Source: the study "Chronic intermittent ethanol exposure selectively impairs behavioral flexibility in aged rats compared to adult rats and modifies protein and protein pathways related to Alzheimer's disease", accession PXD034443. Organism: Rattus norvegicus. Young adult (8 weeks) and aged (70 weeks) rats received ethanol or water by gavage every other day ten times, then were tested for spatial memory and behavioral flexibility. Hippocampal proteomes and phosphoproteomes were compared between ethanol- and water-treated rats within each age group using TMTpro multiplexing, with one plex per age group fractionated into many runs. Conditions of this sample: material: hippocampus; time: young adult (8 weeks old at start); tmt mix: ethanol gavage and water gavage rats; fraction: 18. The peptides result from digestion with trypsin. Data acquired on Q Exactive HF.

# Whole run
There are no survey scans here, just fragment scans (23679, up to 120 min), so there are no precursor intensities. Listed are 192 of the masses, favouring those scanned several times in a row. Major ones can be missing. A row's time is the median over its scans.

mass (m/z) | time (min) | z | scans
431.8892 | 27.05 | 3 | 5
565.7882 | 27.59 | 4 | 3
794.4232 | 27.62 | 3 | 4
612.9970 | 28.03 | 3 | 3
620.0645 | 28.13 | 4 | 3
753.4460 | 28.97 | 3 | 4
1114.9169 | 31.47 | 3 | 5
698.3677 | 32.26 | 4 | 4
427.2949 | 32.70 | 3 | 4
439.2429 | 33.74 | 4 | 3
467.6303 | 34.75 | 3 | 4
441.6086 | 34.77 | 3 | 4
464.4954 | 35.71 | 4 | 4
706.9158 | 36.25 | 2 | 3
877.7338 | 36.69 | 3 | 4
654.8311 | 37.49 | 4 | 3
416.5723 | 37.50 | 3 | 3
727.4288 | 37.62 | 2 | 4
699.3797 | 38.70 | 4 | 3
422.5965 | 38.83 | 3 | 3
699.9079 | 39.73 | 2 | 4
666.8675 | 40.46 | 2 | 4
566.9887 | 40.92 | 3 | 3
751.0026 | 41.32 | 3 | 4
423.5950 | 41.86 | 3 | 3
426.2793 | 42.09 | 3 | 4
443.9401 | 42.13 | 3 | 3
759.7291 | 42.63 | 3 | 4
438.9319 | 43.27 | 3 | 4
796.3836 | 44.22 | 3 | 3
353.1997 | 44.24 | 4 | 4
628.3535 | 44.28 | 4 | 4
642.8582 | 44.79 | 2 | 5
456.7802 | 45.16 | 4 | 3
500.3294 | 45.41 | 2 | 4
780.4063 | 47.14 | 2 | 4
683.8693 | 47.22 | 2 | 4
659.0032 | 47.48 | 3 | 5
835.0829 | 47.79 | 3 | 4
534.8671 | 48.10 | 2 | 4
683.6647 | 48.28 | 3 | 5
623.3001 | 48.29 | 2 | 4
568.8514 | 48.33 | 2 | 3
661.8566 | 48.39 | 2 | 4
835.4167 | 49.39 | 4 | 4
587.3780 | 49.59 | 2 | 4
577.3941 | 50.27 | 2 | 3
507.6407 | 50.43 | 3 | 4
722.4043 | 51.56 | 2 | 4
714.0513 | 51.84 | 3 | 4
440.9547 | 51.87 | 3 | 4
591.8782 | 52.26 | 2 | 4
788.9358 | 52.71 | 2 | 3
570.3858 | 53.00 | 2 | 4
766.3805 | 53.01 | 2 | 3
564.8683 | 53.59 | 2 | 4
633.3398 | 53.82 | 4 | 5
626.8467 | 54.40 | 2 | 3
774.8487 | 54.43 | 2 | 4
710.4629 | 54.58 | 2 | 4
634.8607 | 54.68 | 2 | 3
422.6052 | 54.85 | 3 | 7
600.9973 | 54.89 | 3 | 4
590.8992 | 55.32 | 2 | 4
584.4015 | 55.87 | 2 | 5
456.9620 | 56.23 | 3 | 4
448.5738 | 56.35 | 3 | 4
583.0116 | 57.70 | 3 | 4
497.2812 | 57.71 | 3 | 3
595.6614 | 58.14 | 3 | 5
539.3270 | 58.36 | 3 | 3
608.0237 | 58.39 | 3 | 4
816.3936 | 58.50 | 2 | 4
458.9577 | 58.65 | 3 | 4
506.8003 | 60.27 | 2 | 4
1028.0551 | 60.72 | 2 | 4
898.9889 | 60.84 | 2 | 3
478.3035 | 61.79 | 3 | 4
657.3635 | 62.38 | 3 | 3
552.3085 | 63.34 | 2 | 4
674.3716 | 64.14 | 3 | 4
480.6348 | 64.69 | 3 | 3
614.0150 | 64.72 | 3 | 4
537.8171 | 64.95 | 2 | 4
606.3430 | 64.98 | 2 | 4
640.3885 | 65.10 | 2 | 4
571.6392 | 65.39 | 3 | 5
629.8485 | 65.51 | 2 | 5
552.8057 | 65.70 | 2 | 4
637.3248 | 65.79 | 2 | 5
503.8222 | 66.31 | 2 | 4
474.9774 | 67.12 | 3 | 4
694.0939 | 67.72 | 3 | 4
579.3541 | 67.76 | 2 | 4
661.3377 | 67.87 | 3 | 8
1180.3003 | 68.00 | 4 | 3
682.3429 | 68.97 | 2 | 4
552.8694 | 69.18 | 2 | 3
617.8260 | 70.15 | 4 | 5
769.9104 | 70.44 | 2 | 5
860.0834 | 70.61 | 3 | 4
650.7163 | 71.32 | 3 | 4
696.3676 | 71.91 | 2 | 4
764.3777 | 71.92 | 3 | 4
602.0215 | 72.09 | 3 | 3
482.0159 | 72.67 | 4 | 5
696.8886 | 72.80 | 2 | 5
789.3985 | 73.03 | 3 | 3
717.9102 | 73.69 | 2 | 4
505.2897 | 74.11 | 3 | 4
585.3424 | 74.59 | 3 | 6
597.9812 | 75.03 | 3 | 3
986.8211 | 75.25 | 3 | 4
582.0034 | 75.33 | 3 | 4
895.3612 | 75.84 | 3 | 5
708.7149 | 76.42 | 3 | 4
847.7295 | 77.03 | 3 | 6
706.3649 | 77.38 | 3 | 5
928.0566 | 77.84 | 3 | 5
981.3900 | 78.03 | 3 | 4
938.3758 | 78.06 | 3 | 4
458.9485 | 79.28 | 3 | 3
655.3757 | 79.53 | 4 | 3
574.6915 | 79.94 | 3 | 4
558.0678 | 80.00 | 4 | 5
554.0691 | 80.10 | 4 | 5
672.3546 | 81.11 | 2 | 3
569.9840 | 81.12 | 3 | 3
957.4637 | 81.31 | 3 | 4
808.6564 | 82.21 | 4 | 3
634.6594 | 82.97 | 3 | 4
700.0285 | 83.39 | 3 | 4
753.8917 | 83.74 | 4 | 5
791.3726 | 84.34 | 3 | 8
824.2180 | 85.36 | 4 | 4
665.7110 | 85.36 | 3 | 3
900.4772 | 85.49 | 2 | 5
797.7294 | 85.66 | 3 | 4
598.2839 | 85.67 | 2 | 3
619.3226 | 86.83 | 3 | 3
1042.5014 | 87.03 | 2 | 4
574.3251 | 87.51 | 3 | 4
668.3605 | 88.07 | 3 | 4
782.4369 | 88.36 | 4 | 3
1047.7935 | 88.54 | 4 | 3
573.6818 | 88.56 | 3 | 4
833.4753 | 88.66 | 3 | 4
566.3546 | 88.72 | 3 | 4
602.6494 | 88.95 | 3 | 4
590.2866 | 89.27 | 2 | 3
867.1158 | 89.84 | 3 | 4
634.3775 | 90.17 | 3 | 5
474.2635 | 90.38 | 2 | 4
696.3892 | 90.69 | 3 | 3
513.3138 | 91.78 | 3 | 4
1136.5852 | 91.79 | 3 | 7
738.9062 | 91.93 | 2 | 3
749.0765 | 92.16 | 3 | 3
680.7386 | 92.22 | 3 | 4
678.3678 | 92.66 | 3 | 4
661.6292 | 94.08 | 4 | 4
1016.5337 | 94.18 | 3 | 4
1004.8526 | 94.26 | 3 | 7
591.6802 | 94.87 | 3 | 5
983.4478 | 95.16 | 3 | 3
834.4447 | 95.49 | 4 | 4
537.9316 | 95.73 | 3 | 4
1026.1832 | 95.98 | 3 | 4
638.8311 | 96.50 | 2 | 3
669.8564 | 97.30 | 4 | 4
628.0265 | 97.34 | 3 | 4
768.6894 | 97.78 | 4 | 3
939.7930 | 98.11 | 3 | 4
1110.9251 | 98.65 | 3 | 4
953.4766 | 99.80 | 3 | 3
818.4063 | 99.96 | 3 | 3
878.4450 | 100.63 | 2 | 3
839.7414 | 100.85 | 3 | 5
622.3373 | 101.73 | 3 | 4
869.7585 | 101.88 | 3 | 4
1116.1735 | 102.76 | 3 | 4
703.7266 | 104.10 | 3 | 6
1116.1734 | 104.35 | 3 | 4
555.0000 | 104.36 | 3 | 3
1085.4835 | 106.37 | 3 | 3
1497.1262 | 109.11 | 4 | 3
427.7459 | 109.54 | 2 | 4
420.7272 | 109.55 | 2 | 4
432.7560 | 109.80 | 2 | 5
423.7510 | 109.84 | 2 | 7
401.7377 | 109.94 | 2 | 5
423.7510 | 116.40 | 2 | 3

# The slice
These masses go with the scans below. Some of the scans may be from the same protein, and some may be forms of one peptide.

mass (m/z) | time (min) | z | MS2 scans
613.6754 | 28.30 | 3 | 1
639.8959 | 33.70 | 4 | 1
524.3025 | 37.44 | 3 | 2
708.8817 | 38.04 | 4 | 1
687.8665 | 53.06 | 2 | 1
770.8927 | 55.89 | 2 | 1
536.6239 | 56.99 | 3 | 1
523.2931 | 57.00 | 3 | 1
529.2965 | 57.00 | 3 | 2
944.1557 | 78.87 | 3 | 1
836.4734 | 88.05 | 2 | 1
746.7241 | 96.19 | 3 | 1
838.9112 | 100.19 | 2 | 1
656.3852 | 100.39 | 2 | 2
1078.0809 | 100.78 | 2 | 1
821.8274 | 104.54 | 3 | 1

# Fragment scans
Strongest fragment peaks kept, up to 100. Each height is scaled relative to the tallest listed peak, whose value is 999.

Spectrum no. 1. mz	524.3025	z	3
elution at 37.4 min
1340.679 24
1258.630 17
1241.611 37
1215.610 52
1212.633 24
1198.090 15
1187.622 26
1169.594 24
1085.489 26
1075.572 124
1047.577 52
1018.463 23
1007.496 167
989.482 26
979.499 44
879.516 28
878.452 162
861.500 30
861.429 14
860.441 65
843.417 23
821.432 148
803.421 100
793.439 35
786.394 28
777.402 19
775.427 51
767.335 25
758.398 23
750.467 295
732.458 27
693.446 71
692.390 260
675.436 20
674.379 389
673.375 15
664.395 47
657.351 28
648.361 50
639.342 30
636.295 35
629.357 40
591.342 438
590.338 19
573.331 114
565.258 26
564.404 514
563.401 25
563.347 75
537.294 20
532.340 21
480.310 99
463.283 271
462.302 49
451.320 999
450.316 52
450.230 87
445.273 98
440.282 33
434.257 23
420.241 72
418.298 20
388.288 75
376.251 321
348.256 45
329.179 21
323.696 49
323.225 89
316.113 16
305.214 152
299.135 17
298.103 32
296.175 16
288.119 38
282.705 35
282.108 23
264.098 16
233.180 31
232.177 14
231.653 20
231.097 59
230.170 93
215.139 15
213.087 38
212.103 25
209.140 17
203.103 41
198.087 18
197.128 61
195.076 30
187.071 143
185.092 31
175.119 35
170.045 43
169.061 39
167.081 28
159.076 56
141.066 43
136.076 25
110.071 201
Rank 1: [+304.2071]-ASQTEGELK[+304.2071] (0.99)
Fragment matches:
  159.076 internal EG-CO
  169.061 internal EG-H2O
  187.071 internal EG
  203.103 internal TE-CO
  213.087 internal TE-H2O
  231.097 internal TE
  282.705 y2²⁺
  288.119 internal TEG
  298.103 internal EGE-H2O
  305.214 cleaved tag
  316.113 internal EGE
  348.256 a1
  376.251 b1
  445.273 b2-H2O
  451.320 y1
  463.283 b2
  563.347 a3
  564.404 y2
  573.331 b3-H2O
  591.342 b3
  664.395 a4
  674.379 b4-H2O
  675.436 y3-H2O
  692.390 b4
  693.446 y3
  732.458 y4-H2O
  750.467 y4
  793.439 a5
  803.421 b5-H2O
  821.432 b5
  860.441 b6-H2O
  861.429 b6-NH3
  861.500 y5-H2O
  878.452 b6
  879.516 y5
  979.499 a7
  989.482 b7-H2O
  1007.496 b7

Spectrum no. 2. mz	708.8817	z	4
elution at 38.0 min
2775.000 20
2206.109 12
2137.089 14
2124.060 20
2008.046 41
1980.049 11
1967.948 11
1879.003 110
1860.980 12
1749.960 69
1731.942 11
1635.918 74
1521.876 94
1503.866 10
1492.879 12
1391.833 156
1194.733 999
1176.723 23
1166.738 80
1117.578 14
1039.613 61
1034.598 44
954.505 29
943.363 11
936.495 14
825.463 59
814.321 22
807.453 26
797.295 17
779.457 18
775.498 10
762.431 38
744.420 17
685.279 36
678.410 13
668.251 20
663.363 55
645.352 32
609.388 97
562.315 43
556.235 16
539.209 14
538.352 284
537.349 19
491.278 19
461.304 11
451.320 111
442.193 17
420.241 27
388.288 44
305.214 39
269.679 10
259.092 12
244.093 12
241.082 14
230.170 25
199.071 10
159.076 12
Rank 1: [+304.2071]-DAATVK[+304.2071]PTENNEEESASK[+304.2071] (0.99)
Fragment matches:
  159.076 internal SA
  241.082 internal EE-H2O
  244.093 internal EN
  259.092 internal EE
  269.679 y2²⁺
  305.214 cleaved tag
  420.241 b1
  442.193 internal PTEN
  451.320 y1
  491.278 b2
  538.352 y2
  556.235 internal PTENN
  562.315 b3
  609.388 y3
  645.352 b4-H2O
  663.363 b4
  678.410 y4-H2O
  685.279 internal PTENNE
  744.420 b5-H2O
  762.431 b5
  807.453 y5-H2O
  825.463 y5
  936.495 y6-H2O
  954.505 y6
  1166.738 a6
  1176.723 b6-H2O
  1194.733 b6
  1503.866 b9-H2O
  1521.876 b9
  1635.918 b10
  1731.942 b11-H2O
  1749.960 b11
  1860.980 b12-H2O
  1879.003 b12
  1980.049 a13
  2008.046 b13
  2137.089 b14
  2206.109 b15-H2O

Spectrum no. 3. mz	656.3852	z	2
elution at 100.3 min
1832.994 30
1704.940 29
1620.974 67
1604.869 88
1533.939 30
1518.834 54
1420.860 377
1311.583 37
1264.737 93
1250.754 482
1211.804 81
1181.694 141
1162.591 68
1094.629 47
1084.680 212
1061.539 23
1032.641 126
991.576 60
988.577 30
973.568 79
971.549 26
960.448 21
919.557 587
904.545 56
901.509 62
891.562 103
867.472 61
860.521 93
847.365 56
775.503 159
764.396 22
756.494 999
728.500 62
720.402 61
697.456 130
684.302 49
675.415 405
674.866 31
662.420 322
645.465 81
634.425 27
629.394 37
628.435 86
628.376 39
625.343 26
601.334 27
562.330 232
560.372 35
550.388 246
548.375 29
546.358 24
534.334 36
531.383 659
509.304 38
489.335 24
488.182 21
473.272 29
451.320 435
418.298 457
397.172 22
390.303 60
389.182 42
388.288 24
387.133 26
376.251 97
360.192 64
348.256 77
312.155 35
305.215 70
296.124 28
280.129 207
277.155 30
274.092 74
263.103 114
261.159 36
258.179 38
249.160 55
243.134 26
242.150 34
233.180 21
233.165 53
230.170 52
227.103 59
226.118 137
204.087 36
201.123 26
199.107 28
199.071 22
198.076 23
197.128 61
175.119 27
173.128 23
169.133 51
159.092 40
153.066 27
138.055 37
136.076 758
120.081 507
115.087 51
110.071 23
Rank 1: [+304.2071]-ILPQYIFN (0.95)
Fragment matches:
  120.081 imm. F
  136.076 imm. Y
  226.118 internal PQ
  233.165 internal IF-CO
  249.160 internal YI-CO
  261.159 internal IF
  263.103 y2-NH3
  277.155 internal YI
  280.129 y2
  305.215 cleaved tag
  389.182 internal PQY
  390.303 a1
  418.298 b1
  531.383 b2
  628.435 b3
  728.500 a4
  756.494 b4
  891.562 a5
  919.557 b5
  1032.641 b6

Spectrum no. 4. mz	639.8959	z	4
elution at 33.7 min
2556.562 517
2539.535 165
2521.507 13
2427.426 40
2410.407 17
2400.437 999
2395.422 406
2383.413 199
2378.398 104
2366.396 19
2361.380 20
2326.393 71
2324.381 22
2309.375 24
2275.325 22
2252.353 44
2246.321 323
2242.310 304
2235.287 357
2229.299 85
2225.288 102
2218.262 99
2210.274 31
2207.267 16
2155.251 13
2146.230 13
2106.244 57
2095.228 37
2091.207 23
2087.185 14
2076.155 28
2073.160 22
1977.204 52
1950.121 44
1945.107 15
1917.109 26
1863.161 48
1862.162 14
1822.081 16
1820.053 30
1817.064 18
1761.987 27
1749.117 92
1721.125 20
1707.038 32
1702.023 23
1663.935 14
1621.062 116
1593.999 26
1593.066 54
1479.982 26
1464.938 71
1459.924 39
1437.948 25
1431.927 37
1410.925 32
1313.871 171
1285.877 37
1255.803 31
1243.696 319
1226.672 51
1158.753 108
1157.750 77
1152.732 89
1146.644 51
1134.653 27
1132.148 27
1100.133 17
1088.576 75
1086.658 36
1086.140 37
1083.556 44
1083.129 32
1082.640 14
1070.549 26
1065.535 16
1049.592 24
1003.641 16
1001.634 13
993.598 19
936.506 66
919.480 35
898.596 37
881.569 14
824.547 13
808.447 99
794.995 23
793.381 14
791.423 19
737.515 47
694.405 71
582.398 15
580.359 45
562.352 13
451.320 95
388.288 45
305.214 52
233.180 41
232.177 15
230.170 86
Rank 1: [+304.2071]-K[+304.2071]SGK[+304.2071]PPLQNNEK[+304.2071] (0.99)
Fragment matches:
  305.214 cleaved tag
  451.320 y1
  562.352 y2-H2O
  580.359 y2
  694.405 y3
  737.515 b1
  791.423 y4-NH3
  808.447 y4
  824.547 b2
  881.569 b3
  919.480 y5-NH3
  936.506 y5
  1049.592 y6
  1146.644 y7
  1226.672 y8-NH3
  1243.696 y8
  1285.877 a4
  1313.871 b4
  1410.925 b5
  1593.066 a7
  1621.062 b7
  1721.125 a8
  1749.117 b8
  1820.053 y11
  1863.161 b9
  1977.204 b10
  2106.244 b11
  2556.562 parent

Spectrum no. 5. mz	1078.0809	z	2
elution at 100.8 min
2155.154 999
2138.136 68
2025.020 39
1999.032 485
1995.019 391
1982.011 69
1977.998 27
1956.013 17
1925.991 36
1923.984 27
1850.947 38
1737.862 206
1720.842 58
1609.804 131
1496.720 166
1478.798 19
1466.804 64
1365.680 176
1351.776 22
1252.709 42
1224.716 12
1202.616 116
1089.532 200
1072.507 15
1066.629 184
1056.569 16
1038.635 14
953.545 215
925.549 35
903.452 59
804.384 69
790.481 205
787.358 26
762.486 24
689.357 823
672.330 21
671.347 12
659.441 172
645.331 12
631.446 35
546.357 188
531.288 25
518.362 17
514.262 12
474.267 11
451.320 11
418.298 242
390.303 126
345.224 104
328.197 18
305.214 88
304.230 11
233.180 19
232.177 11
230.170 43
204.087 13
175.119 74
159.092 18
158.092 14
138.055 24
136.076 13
Rank 1: [+304.2071]-IQLMYIWVDGTGEGLR (0.99)
Fragment matches:
  136.076 imm. Y
  158.092 y1-NH3
  159.092 imm. W
  175.119 y1
  305.214 cleaved tag
  328.197 y3-NH3
  345.224 y3
  390.303 a1
  418.298 b1
  474.267 y4
  514.262 y5-NH3
  518.362 a2
  531.288 y5
  546.357 b2
  631.446 a3
  659.441 b3
  671.347 y7-H2O
  672.330 y7-NH3
  689.357 y7
  762.486 a4
  787.358 y8-NH3
  790.481 b4
  804.384 y8
  903.452 y9
  925.549 a5
  953.545 b5
  1038.635 a6
  1066.629 b6
  1072.507 y10-NH3
  1089.532 y10
  1202.616 y11
  1224.716 a7
  1252.709 b7
  1351.776 b8
  1365.680 y12
  1466.804 b9
  1496.720 y13
  1609.804 y14
  1720.842 y15-NH3
  1737.862 y15
  1850.947 b14-NH3
  2155.154 parent

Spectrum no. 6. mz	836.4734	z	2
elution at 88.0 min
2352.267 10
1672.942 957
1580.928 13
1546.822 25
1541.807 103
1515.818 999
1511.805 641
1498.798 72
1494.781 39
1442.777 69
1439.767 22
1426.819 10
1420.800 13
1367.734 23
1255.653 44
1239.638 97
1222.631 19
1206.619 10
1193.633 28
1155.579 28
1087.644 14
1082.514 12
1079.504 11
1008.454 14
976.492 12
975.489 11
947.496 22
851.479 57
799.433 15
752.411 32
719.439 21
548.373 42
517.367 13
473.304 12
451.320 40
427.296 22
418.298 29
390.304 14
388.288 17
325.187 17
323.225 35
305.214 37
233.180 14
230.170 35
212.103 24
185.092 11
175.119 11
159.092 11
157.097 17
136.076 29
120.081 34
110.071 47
Rank 1: [+304.2071]-LVFC[+57.0215]EVFK[+304.2071] with a sodium ion in place of a proton (+21.982 Da); the site is not settled (0.40)
Fragment matches:
  120.081 imm. F
  305.214 cleaved tag
  390.304 a1
  418.298 b1
  451.320 y1
  517.367 b2
  947.496 a5
  975.489 b5
  976.492 b5 iso1
  1155.579 y6

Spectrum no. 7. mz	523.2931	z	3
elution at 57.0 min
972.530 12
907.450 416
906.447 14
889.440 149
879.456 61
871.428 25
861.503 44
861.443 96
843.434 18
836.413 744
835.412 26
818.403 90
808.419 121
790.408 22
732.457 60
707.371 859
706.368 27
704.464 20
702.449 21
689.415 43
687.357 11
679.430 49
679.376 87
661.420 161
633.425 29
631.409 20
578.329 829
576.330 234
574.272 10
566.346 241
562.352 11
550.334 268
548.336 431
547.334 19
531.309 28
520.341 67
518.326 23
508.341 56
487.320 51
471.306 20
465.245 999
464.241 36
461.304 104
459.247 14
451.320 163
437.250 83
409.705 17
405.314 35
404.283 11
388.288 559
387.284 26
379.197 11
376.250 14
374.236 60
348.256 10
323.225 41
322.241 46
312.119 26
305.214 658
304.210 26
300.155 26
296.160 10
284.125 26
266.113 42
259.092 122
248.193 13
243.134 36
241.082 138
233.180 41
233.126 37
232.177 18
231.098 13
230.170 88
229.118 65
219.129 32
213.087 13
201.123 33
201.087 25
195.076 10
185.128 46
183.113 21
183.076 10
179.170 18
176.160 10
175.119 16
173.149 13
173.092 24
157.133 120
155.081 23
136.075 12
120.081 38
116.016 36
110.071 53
Rank 1: [+304.2071]-C[+57.0215]IEEAID[-18.0106]K[+304.2071] (0.90)
Fragment matches:
  157.133 internal AI-CO
  173.092 internal EA-CO
  183.076 internal EA-H2O
  185.128 internal AI
  201.087 internal EA
  231.098 internal EE-CO
  241.082 internal EE-H2O
  243.134 internal IE
  259.092 internal EE
  305.214 cleaved tag
  437.250 a1
  451.320 y1
  465.245 b1
  531.309 y2-NH3
  548.336 y2
  550.334 a2
  578.329 b2
  661.420 y3
  679.376 a3
  707.371 b3
  732.457 y4
  808.419 a4
  818.403 b4-H2O
  836.413 b4
  861.503 y5
  879.456 a5
  889.440 b5-H2O
  907.450 b5
  972.530 y6-H2O

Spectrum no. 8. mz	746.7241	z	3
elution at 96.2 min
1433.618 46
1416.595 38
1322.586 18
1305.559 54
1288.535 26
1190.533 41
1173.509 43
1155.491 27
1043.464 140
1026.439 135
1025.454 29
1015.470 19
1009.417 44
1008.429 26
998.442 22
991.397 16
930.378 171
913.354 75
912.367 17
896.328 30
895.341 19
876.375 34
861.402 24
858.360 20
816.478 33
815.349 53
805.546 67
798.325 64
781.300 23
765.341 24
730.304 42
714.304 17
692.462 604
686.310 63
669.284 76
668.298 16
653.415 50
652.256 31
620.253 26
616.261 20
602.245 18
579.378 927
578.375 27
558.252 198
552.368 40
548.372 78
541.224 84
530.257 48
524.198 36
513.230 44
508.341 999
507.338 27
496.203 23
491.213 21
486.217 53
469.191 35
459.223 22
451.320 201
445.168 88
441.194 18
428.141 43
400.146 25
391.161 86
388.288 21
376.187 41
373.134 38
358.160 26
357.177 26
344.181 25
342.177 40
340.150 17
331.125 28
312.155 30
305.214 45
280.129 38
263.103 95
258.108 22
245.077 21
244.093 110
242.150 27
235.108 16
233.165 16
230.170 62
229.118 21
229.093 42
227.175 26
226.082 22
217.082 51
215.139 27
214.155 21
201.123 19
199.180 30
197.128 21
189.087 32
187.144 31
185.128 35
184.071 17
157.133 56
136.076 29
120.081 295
Rank 1: SENNLQEDLFDQILAGK[+304.2071] (0.99)
Fragment matches:
  120.081 imm. F
  157.133 internal LA-CO
  185.128 internal LA
  189.087 a2
  199.180 internal IL-CO
  201.123 internal DL-CO
  214.155 internal LQ-CO
  217.082 b2
  226.082 internal EN-H2O
  227.175 internal IL
  229.093 internal NN
  229.118 internal DL
  235.108 internal FD-CO
  242.150 internal LQ
  244.093 internal EN
  245.077 internal ED
  258.108 internal QE
  263.103 internal FD
  305.214 cleaved tag
  331.125 b3
  340.150 internal EDL-H2O
  342.177 internal NNL
  357.177 internal DQI
  358.160 internal EDL
  373.134 internal QED
  376.187 internal DLF
  391.161 internal FDQ
  428.141 b4-NH3
  445.168 b4
  451.320 y1
  486.217 internal LQED
  491.213 internal DLFD
  508.341 y2
  530.257 a5
  541.224 b5-NH3
  558.252 b5
  579.378 y3
  668.298 b6-H2O
  669.284 b6-NH3
  686.310 b6
  692.462 y4
  798.325 b7-NH3
  805.546 y5
  815.349 b7
  912.367 b8-H2O
  913.354 b8-NH3
  930.378 b8
  1015.470 a9
  1025.454 b9-H2O
  1026.439 b9-NH3
  1043.464 b9
  1173.509 b10-NH3
  1190.533 b10
  1288.535 b11-NH3
  1305.559 b11
  1416.595 b12-NH3
  1433.618 b12

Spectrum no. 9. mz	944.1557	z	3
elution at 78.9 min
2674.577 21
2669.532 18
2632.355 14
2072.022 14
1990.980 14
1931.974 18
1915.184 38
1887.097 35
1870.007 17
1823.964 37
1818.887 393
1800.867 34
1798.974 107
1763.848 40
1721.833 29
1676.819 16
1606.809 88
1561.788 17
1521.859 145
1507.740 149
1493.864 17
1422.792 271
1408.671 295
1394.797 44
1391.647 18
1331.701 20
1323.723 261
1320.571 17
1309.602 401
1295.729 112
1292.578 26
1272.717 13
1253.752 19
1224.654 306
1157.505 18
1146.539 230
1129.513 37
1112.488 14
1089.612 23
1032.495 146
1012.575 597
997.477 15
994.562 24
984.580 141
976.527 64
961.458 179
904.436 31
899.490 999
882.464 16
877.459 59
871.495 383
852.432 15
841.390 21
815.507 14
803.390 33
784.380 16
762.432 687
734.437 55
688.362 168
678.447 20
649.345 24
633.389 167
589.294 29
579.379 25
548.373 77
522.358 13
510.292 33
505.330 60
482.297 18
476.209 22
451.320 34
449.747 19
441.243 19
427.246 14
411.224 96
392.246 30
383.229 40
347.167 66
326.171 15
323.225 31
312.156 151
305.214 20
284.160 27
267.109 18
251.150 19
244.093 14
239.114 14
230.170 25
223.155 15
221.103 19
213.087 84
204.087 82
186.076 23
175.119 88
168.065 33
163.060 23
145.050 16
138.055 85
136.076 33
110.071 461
Rank 1: [+304.2071]-SLQEHLPDVVVYNAGTDVLEGDR (0.99)
Fragment matches:
  110.071 imm. H
  136.076 imm. Y
  175.119 y1
  213.087 internal PD
  223.155 internal HL-CO
  239.114 internal EH-CO
  251.150 internal HL
  267.109 internal EH
  305.214 cleaved tag
  312.156 internal PDV
  326.171 internal LPD
  347.167 y3
  392.246 b1
  411.224 internal PDVV
  441.243 b5-H2O²⁺
  476.209 y4
  505.330 b2
  510.292 internal PDVVV
  589.294 y5
  633.389 b3
  688.362 y6
  734.437 a4
  762.432 b4
  803.390 y7
  871.495 a5
  882.464 b5-NH3
  899.490 b5
  904.436 y8
  961.458 y9
  984.580 a6
  994.562 b6-H2O
  1012.575 b6
  1032.495 y10
  1129.513 y11-NH3
  1146.539 y11
  1224.654 b8
  1292.578 y12-NH3
  1295.729 a9
  1309.602 y12
  1323.723 b9
  1391.647 y13-NH3
  1394.797 a10
  1408.671 y13
  1422.792 b10
  1493.864 a11
  1507.740 y14
  1521.859 b11
  1606.809 y15
  1721.833 y16
  1798.974 b13
  1800.867 y17-H2O
  1818.887 y17
  1870.007 b14
  1931.974 y18

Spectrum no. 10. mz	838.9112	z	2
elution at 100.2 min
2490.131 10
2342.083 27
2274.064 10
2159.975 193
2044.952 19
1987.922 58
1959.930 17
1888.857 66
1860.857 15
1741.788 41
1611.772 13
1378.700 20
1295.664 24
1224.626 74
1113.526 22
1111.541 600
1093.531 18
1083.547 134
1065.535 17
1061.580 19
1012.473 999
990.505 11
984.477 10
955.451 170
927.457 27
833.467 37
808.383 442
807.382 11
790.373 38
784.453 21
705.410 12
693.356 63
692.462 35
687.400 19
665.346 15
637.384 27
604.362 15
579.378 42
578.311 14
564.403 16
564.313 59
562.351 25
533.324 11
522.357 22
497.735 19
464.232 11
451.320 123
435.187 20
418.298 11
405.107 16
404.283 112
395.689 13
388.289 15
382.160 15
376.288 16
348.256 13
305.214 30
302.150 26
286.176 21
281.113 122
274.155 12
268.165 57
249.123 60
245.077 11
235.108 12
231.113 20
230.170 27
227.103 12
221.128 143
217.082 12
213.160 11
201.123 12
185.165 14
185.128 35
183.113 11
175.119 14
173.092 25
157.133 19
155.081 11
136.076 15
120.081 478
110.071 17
Rank 1: [+304.2071]-VC[+57.0215]EDFGVIATFD (0.99)
Fragment matches:
  120.081 imm. F
  155.081 internal AT-H2O
  157.133 internal IA-CO
  173.092 internal AT
  185.128 internal IA
  185.165 internal VI-CO
  213.160 internal VI
  217.082 internal ED-CO
  221.128 internal TF-CO
  231.113 internal TF-H2O
  245.077 internal ED
  249.123 internal TF
  268.165 internal IAT-H2O
  281.113 y2
  286.176 internal IAT
  305.214 cleaved tag
  376.288 a1
  382.160 y3
  404.283 b1
  405.107 internal C[+57.0215]ED
  435.187 y4-H2O
  564.313 b2
  665.346 y6
  693.356 b3
  790.373 b4-H2O
  808.383 b4
  927.457 a5
  955.451 b5
  984.477 a6
  1012.473 b6
  1083.547 a7
  1093.531 b7-H2O
  1111.541 b7
  1224.626 b8
  1295.664 b9
  1378.700 b10-H2O

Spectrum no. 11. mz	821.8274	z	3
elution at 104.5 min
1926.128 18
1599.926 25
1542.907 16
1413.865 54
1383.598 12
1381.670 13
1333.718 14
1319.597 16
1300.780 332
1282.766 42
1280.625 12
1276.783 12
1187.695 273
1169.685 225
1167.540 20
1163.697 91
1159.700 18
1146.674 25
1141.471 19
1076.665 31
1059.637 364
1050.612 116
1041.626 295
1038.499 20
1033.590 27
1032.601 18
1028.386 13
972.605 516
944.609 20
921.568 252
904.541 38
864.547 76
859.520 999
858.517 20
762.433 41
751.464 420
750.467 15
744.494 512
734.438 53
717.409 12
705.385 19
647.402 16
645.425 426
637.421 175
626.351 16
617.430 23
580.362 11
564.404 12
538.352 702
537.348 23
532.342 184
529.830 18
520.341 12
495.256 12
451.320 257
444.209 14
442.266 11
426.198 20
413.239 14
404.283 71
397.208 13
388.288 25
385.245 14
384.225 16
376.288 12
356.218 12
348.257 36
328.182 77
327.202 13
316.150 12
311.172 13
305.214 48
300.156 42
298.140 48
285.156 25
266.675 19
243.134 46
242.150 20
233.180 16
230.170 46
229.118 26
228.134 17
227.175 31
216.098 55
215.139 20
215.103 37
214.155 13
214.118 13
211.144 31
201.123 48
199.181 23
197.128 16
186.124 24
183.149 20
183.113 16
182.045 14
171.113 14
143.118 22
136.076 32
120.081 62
Rank 1: [+304.2071]-VQIVDLSQILEGINVSK[+304.2071] (0.99)
Fragment matches:
  143.118 internal GI-CO
  171.113 internal GI
  183.113 internal LS-H2O
  186.124 internal NV-CO
  199.181 internal IL-CO
  201.123 internal LS
  214.118 internal NV
  214.155 internal QI-CO
  215.103 internal VD
  215.139 internal LE-CO
  216.098 internal SQ
  227.175 internal IL
  228.134 internal IN
  229.118 internal DL
  242.150 internal QI
  243.134 internal LE
  285.156 internal GIN
  298.140 internal DLS-H2O
  300.156 internal LEG
  305.214 cleaved tag
  316.150 internal DLS
  327.202 internal INV
  356.218 internal ILE
  376.288 a1
  384.225 internal GINV
  404.283 b1
  413.239 internal ILEG
  442.266 internal LSQI
  444.209 internal DLSQ
  451.320 y1
  520.341 y2-H2O
  532.342 b2
  538.352 y2
  617.430 a3
  637.421 y3
  645.425 b3
  734.438 y4-NH3
  744.494 b4
  751.464 y4
  859.520 b5
  864.547 y5
  904.541 y6-NH3
  921.568 y6
  944.609 a6
  972.605 b6
  1032.601 y7-H2O
  1033.590 y7-NH3
  1041.626 b7-H2O
  1050.612 y7
  1059.637 b7
  1146.674 y8-NH3
  1159.700 a8
  1163.697 y8
  1169.685 b8-H2O
  1187.695 b8
  1276.783 y9
  1282.766 b9-H2O
  1300.780 b9
  1413.865 b10
  1542.907 b11
  1599.926 b12
  1926.128 b15

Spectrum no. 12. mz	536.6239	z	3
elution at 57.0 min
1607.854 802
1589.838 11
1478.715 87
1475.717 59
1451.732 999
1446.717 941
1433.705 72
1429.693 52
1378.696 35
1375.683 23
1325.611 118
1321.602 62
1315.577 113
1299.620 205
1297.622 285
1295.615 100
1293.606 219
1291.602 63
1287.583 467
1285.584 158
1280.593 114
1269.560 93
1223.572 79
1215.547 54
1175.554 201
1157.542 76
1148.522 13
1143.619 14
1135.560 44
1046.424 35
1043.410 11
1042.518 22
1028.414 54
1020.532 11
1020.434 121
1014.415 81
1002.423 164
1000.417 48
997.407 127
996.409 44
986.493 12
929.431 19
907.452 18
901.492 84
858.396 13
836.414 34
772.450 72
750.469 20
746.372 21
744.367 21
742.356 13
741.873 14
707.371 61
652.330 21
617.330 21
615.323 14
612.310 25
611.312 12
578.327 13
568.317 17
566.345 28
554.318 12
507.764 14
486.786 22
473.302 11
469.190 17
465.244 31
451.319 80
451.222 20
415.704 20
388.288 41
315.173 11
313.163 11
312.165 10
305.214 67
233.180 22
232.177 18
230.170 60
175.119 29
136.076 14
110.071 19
Rank 1: [+304.2071]-C[+57.0215]IEEAIDK[+304.2071] and a sodium ion in place of a proton (+21.982 Da), position not fixed by the fragments (0.40)
Fragment matches:
  305.214 cleaved tag
  451.319 y1
  465.244 b1
  566.345 y2
  578.327 b2
  707.371 b3
  750.469 y4
  858.396 b4
  901.492 y5
  929.431 b5
  1042.518 b6
  1143.619 y7
  1157.542 b7
  1607.854 parent

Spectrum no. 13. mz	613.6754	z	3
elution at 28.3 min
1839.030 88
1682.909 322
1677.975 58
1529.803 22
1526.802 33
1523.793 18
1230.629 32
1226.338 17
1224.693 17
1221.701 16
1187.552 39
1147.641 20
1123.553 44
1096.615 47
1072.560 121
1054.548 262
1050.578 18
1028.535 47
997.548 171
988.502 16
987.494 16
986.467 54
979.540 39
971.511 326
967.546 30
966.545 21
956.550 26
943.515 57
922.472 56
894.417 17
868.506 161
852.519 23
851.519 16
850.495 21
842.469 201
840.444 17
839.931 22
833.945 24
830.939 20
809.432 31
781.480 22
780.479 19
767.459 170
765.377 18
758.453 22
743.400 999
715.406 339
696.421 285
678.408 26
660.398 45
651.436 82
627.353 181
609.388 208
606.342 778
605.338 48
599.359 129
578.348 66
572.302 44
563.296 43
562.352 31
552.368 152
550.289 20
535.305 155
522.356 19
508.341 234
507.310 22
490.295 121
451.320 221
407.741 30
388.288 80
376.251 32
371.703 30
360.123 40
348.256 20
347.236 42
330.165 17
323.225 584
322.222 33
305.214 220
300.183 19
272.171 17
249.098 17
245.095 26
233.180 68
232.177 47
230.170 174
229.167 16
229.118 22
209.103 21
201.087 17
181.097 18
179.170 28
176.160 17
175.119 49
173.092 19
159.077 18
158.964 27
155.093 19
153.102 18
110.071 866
Rank 1: [+304.2071]-TEAHVETASTGK[+304.2071] (0.99)
Fragment matches:
  110.071 imm. H
  159.077 internal AS
  173.092 internal TA
  201.087 internal EA
  209.103 internal AH
  229.118 internal VE
  305.214 cleaved tag
  330.165 internal VET
  451.320 y1
  507.310 a2
  508.341 y2
  535.305 b2
  563.296 b8-H2O²⁺
  572.302 b8²⁺
  578.348 a3
  606.342 b3
  609.388 y3
  678.408 y4-H2O
  696.421 y4
  715.406 a4
  743.400 b4
  767.459 y5
  842.469 b5
  850.495 y6-H2O
  868.506 y6
  943.515 a6
  971.511 b6
  979.540 y7-H2O
  997.548 y7
  1054.548 b7-H2O
  1072.560 b7
  1096.615 y8
  1230.629 b9
Probably mixed in: [+304.2071]-ANHPM[+15.9949]DAEVTK[+304.2071] (3+), giving b2 490.295, y2 552.368, b3 627.353, y3 651.436, y4 780.479, y5 851.519, y6 966.545, b6 986.467

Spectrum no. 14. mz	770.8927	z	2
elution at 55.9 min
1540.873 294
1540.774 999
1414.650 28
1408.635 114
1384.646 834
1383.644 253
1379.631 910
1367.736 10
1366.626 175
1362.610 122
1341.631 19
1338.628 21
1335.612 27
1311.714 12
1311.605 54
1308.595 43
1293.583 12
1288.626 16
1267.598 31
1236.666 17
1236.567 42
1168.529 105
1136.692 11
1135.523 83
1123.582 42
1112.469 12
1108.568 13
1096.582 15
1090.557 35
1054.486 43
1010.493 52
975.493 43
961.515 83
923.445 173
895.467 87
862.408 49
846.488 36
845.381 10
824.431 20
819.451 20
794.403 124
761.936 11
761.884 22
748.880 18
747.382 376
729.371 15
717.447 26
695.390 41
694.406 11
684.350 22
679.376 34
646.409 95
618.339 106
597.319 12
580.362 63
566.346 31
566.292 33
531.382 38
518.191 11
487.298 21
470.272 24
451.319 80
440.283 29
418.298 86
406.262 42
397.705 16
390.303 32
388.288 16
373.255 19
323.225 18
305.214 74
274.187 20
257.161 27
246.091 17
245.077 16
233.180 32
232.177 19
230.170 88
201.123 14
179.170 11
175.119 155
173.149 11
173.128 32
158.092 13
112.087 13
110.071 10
Rank 1: [+304.2071]-TC[+57.0215]LDEMNVVR (0.99)
Fragment matches:
  112.087 imm. R-NH3
  158.092 y1-NH3
  175.119 y1
  257.161 y2-NH3
  274.187 y2
  305.214 cleaved tag
  373.255 y3
  406.262 b1
  470.272 y4-NH3
  487.298 y4
  518.191 internal C[+57.0215]LDE
  566.292 b2
  618.339 y5
  679.376 b3
  729.371 y6-H2O
  747.382 y6
  761.884 parent-H2O²⁺
  794.403 b4
  845.381 y7-NH3
  862.408 y7
  923.445 b5
  975.493 y8
  1054.486 b6
  1135.523 y9
  1168.529 b7
  1267.598 b8
  1540.774 parent
Probably mixed in: [+304.2071]-LIDAEDEK[+304.2071] (2+), giving y1 451.319, b2 531.382, y2 580.362, b3 646.409, y3 695.390, b4 717.447, y4 824.431, b5 846.488, y5 895.467, b6 961.515, y6 1010.493, b7 1090.557, y7 1123.582

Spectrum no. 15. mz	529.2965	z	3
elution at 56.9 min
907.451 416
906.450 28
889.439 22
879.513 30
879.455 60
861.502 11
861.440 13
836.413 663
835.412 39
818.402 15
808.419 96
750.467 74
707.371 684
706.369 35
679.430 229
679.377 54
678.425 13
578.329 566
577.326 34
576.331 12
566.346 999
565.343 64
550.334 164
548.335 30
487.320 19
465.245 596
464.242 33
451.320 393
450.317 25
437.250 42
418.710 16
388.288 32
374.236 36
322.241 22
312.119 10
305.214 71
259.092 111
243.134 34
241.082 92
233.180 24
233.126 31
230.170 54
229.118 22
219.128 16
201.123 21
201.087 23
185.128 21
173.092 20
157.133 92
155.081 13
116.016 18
Relative to scan 7, the neutral mass is about 18.01 Da heavier. Recurring here: that scan's b1, b2, b3, b4, b5 and y1. Shifted by that mass: scan 7's y2 to 566.346, y3 to 679.430, y4 to 750.467, y5 to 879.513.
Rank 1: [+304.2071]-C[+57.0215]IEEAIDK[+304.2071] (0.99)
Fragment matches:
  157.133 internal AI-CO
  173.092 internal EA-CO
  185.128 internal AI
  201.087 internal EA
  201.123 internal ID-CO
  229.118 internal ID
  241.082 internal EE-H2O
  243.134 internal IE
  259.092 internal EE
  305.214 cleaved tag
  437.250 a1
  451.320 y1
  465.245 b1
  548.335 y2-H2O
  550.334 a2
  566.346 y2
  578.329 b2
  679.377 a3
  679.430 y3
  707.371 b3
  750.467 y4
  808.419 a4
  818.402 b4-H2O
  836.413 b4
  861.502 y5-H2O
  879.455 a5
  879.513 y5
  889.439 b5-H2O
  907.451 b5

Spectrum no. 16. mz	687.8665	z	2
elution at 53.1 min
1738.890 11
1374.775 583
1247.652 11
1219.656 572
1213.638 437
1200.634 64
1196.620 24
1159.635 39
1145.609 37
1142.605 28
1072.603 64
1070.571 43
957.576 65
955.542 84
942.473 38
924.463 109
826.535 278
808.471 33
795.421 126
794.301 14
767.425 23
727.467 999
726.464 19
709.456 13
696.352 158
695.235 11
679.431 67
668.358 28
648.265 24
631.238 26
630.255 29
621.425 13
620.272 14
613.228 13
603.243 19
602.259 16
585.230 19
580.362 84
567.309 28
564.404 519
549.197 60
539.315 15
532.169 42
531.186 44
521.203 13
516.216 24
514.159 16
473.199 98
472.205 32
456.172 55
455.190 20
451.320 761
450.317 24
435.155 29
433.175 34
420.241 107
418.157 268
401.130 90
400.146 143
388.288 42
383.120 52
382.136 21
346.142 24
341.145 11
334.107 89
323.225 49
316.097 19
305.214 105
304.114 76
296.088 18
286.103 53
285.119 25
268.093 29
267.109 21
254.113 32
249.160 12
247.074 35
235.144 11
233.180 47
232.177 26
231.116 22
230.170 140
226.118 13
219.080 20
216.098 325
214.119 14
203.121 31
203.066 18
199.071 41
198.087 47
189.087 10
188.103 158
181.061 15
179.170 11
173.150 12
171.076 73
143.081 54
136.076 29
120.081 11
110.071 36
Rank 1: NTSDMVYLK[+304.2071] (0.99)
Fragment matches:
  136.076 imm. Y
  171.076 internal TS-H2O
  188.103 a2
  189.087 internal TS
  198.087 b2-H2O
  199.071 b2-NH3
  203.066 internal SD
  203.121 internal MV-CO
  216.098 b2
  219.080 internal DM-CO
  231.116 internal MV
  247.074 internal DM
  285.119 b3-H2O
  286.103 b3-NH3
  304.114 internal TSD
  305.214 cleaved tag
  316.097 internal SDM-H2O
  334.107 internal SDM
  346.142 internal DMV
  400.146 b4-H2O
  401.130 b4-NH3
  418.157 b4
  433.175 internal SDMV
  435.155 internal TSDM
  451.320 y1
  521.203 a5
  531.186 b5-H2O
  532.169 b5-NH3
  549.197 b5
  564.404 y2
  620.272 a6
  630.255 b6-H2O
  631.238 b6-NH3
  648.265 b6
  709.456 y3-H2O
  727.467 y3
  794.301 b7-NH3
  826.535 y4
  957.576 y5
  1072.603 y6
  1142.605 y7-NH3
  1159.635 y7

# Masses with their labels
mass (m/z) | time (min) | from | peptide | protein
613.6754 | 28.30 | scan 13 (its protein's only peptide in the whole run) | [+304.2071]-TEAHVETASTGK[+304.2071] | Tcf20 (rests on one peptide)
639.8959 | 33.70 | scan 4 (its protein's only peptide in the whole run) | [+304.2071]-K[+304.2071]SGK[+304.2071]PPLQNNEK[+304.2071] | Abcd3 (rests on one peptide)
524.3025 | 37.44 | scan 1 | [+304.2071]-ASQTEGELK[+304.2071] | Bola3
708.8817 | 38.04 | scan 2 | [+304.2071]-DAATVK[+304.2071]PTENNEEESASK[+304.2071] | Eif5b
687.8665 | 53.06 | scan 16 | NTSDMVYLK[+304.2071] | Dlg3
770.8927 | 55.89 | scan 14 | [+304.2071]-TC[+57.0215]LDEMNVVR | Nell2
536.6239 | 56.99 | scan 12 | [+304.2071]-C[+57.0215]IEEAIDK[+304.2071] with a sodium ion in place of a proton (+21.982 Da) (unlocalised) (only a guess) | Glul, if the peptide is right
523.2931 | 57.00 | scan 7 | [+304.2071]-C[+57.0215]IEEAID[-18.0106]K[+304.2071] | Glul
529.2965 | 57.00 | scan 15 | [+304.2071]-C[+57.0215]IEEAIDK[+304.2071] | Glul
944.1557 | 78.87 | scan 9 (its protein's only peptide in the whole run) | [+304.2071]-SLQEHLPDVVVYNAGTDVLEGDR | Hdac11 (rests on one peptide)
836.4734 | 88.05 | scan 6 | [+304.2071]-LVFC[+57.0215]EVFK[+304.2071], carrying a sodium ion in place of a proton (+21.982 Da) at an undetermined site (only a guess) | Glul, if the peptide is right
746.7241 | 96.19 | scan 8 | SENNLQEDLFDQILAGK[+304.2071] | Dclk2
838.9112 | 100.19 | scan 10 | [+304.2071]-VC[+57.0215]EDFGVIATFD | Glul
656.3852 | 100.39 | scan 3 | [+304.2071]-ILPQYIFN | Eif5b
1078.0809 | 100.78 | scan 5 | [+304.2071]-IQLMYIWVDGTGEGLR | Glul
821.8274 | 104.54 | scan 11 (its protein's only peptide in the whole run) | [+304.2071]-VQIVDLSQILEGINVSK[+304.2071] | Pcnx1 (rests on one peptide)

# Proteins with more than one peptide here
- Scans 2 and 3: 2 peptides of Eukaryotic translation initiation factor 5B (Eif5b, B2GUV7). These scans cover residues 77-94 and 1092-1099 of its 1216 residues.
- Scans 5, 7, 10 and 15: 3 peptides of Glutamine synthetase (Glul, P09606). These scans cover residues 26-41, 228-239 and 269-276 of its 373 residues. Scans 6 and 12 may belong here too.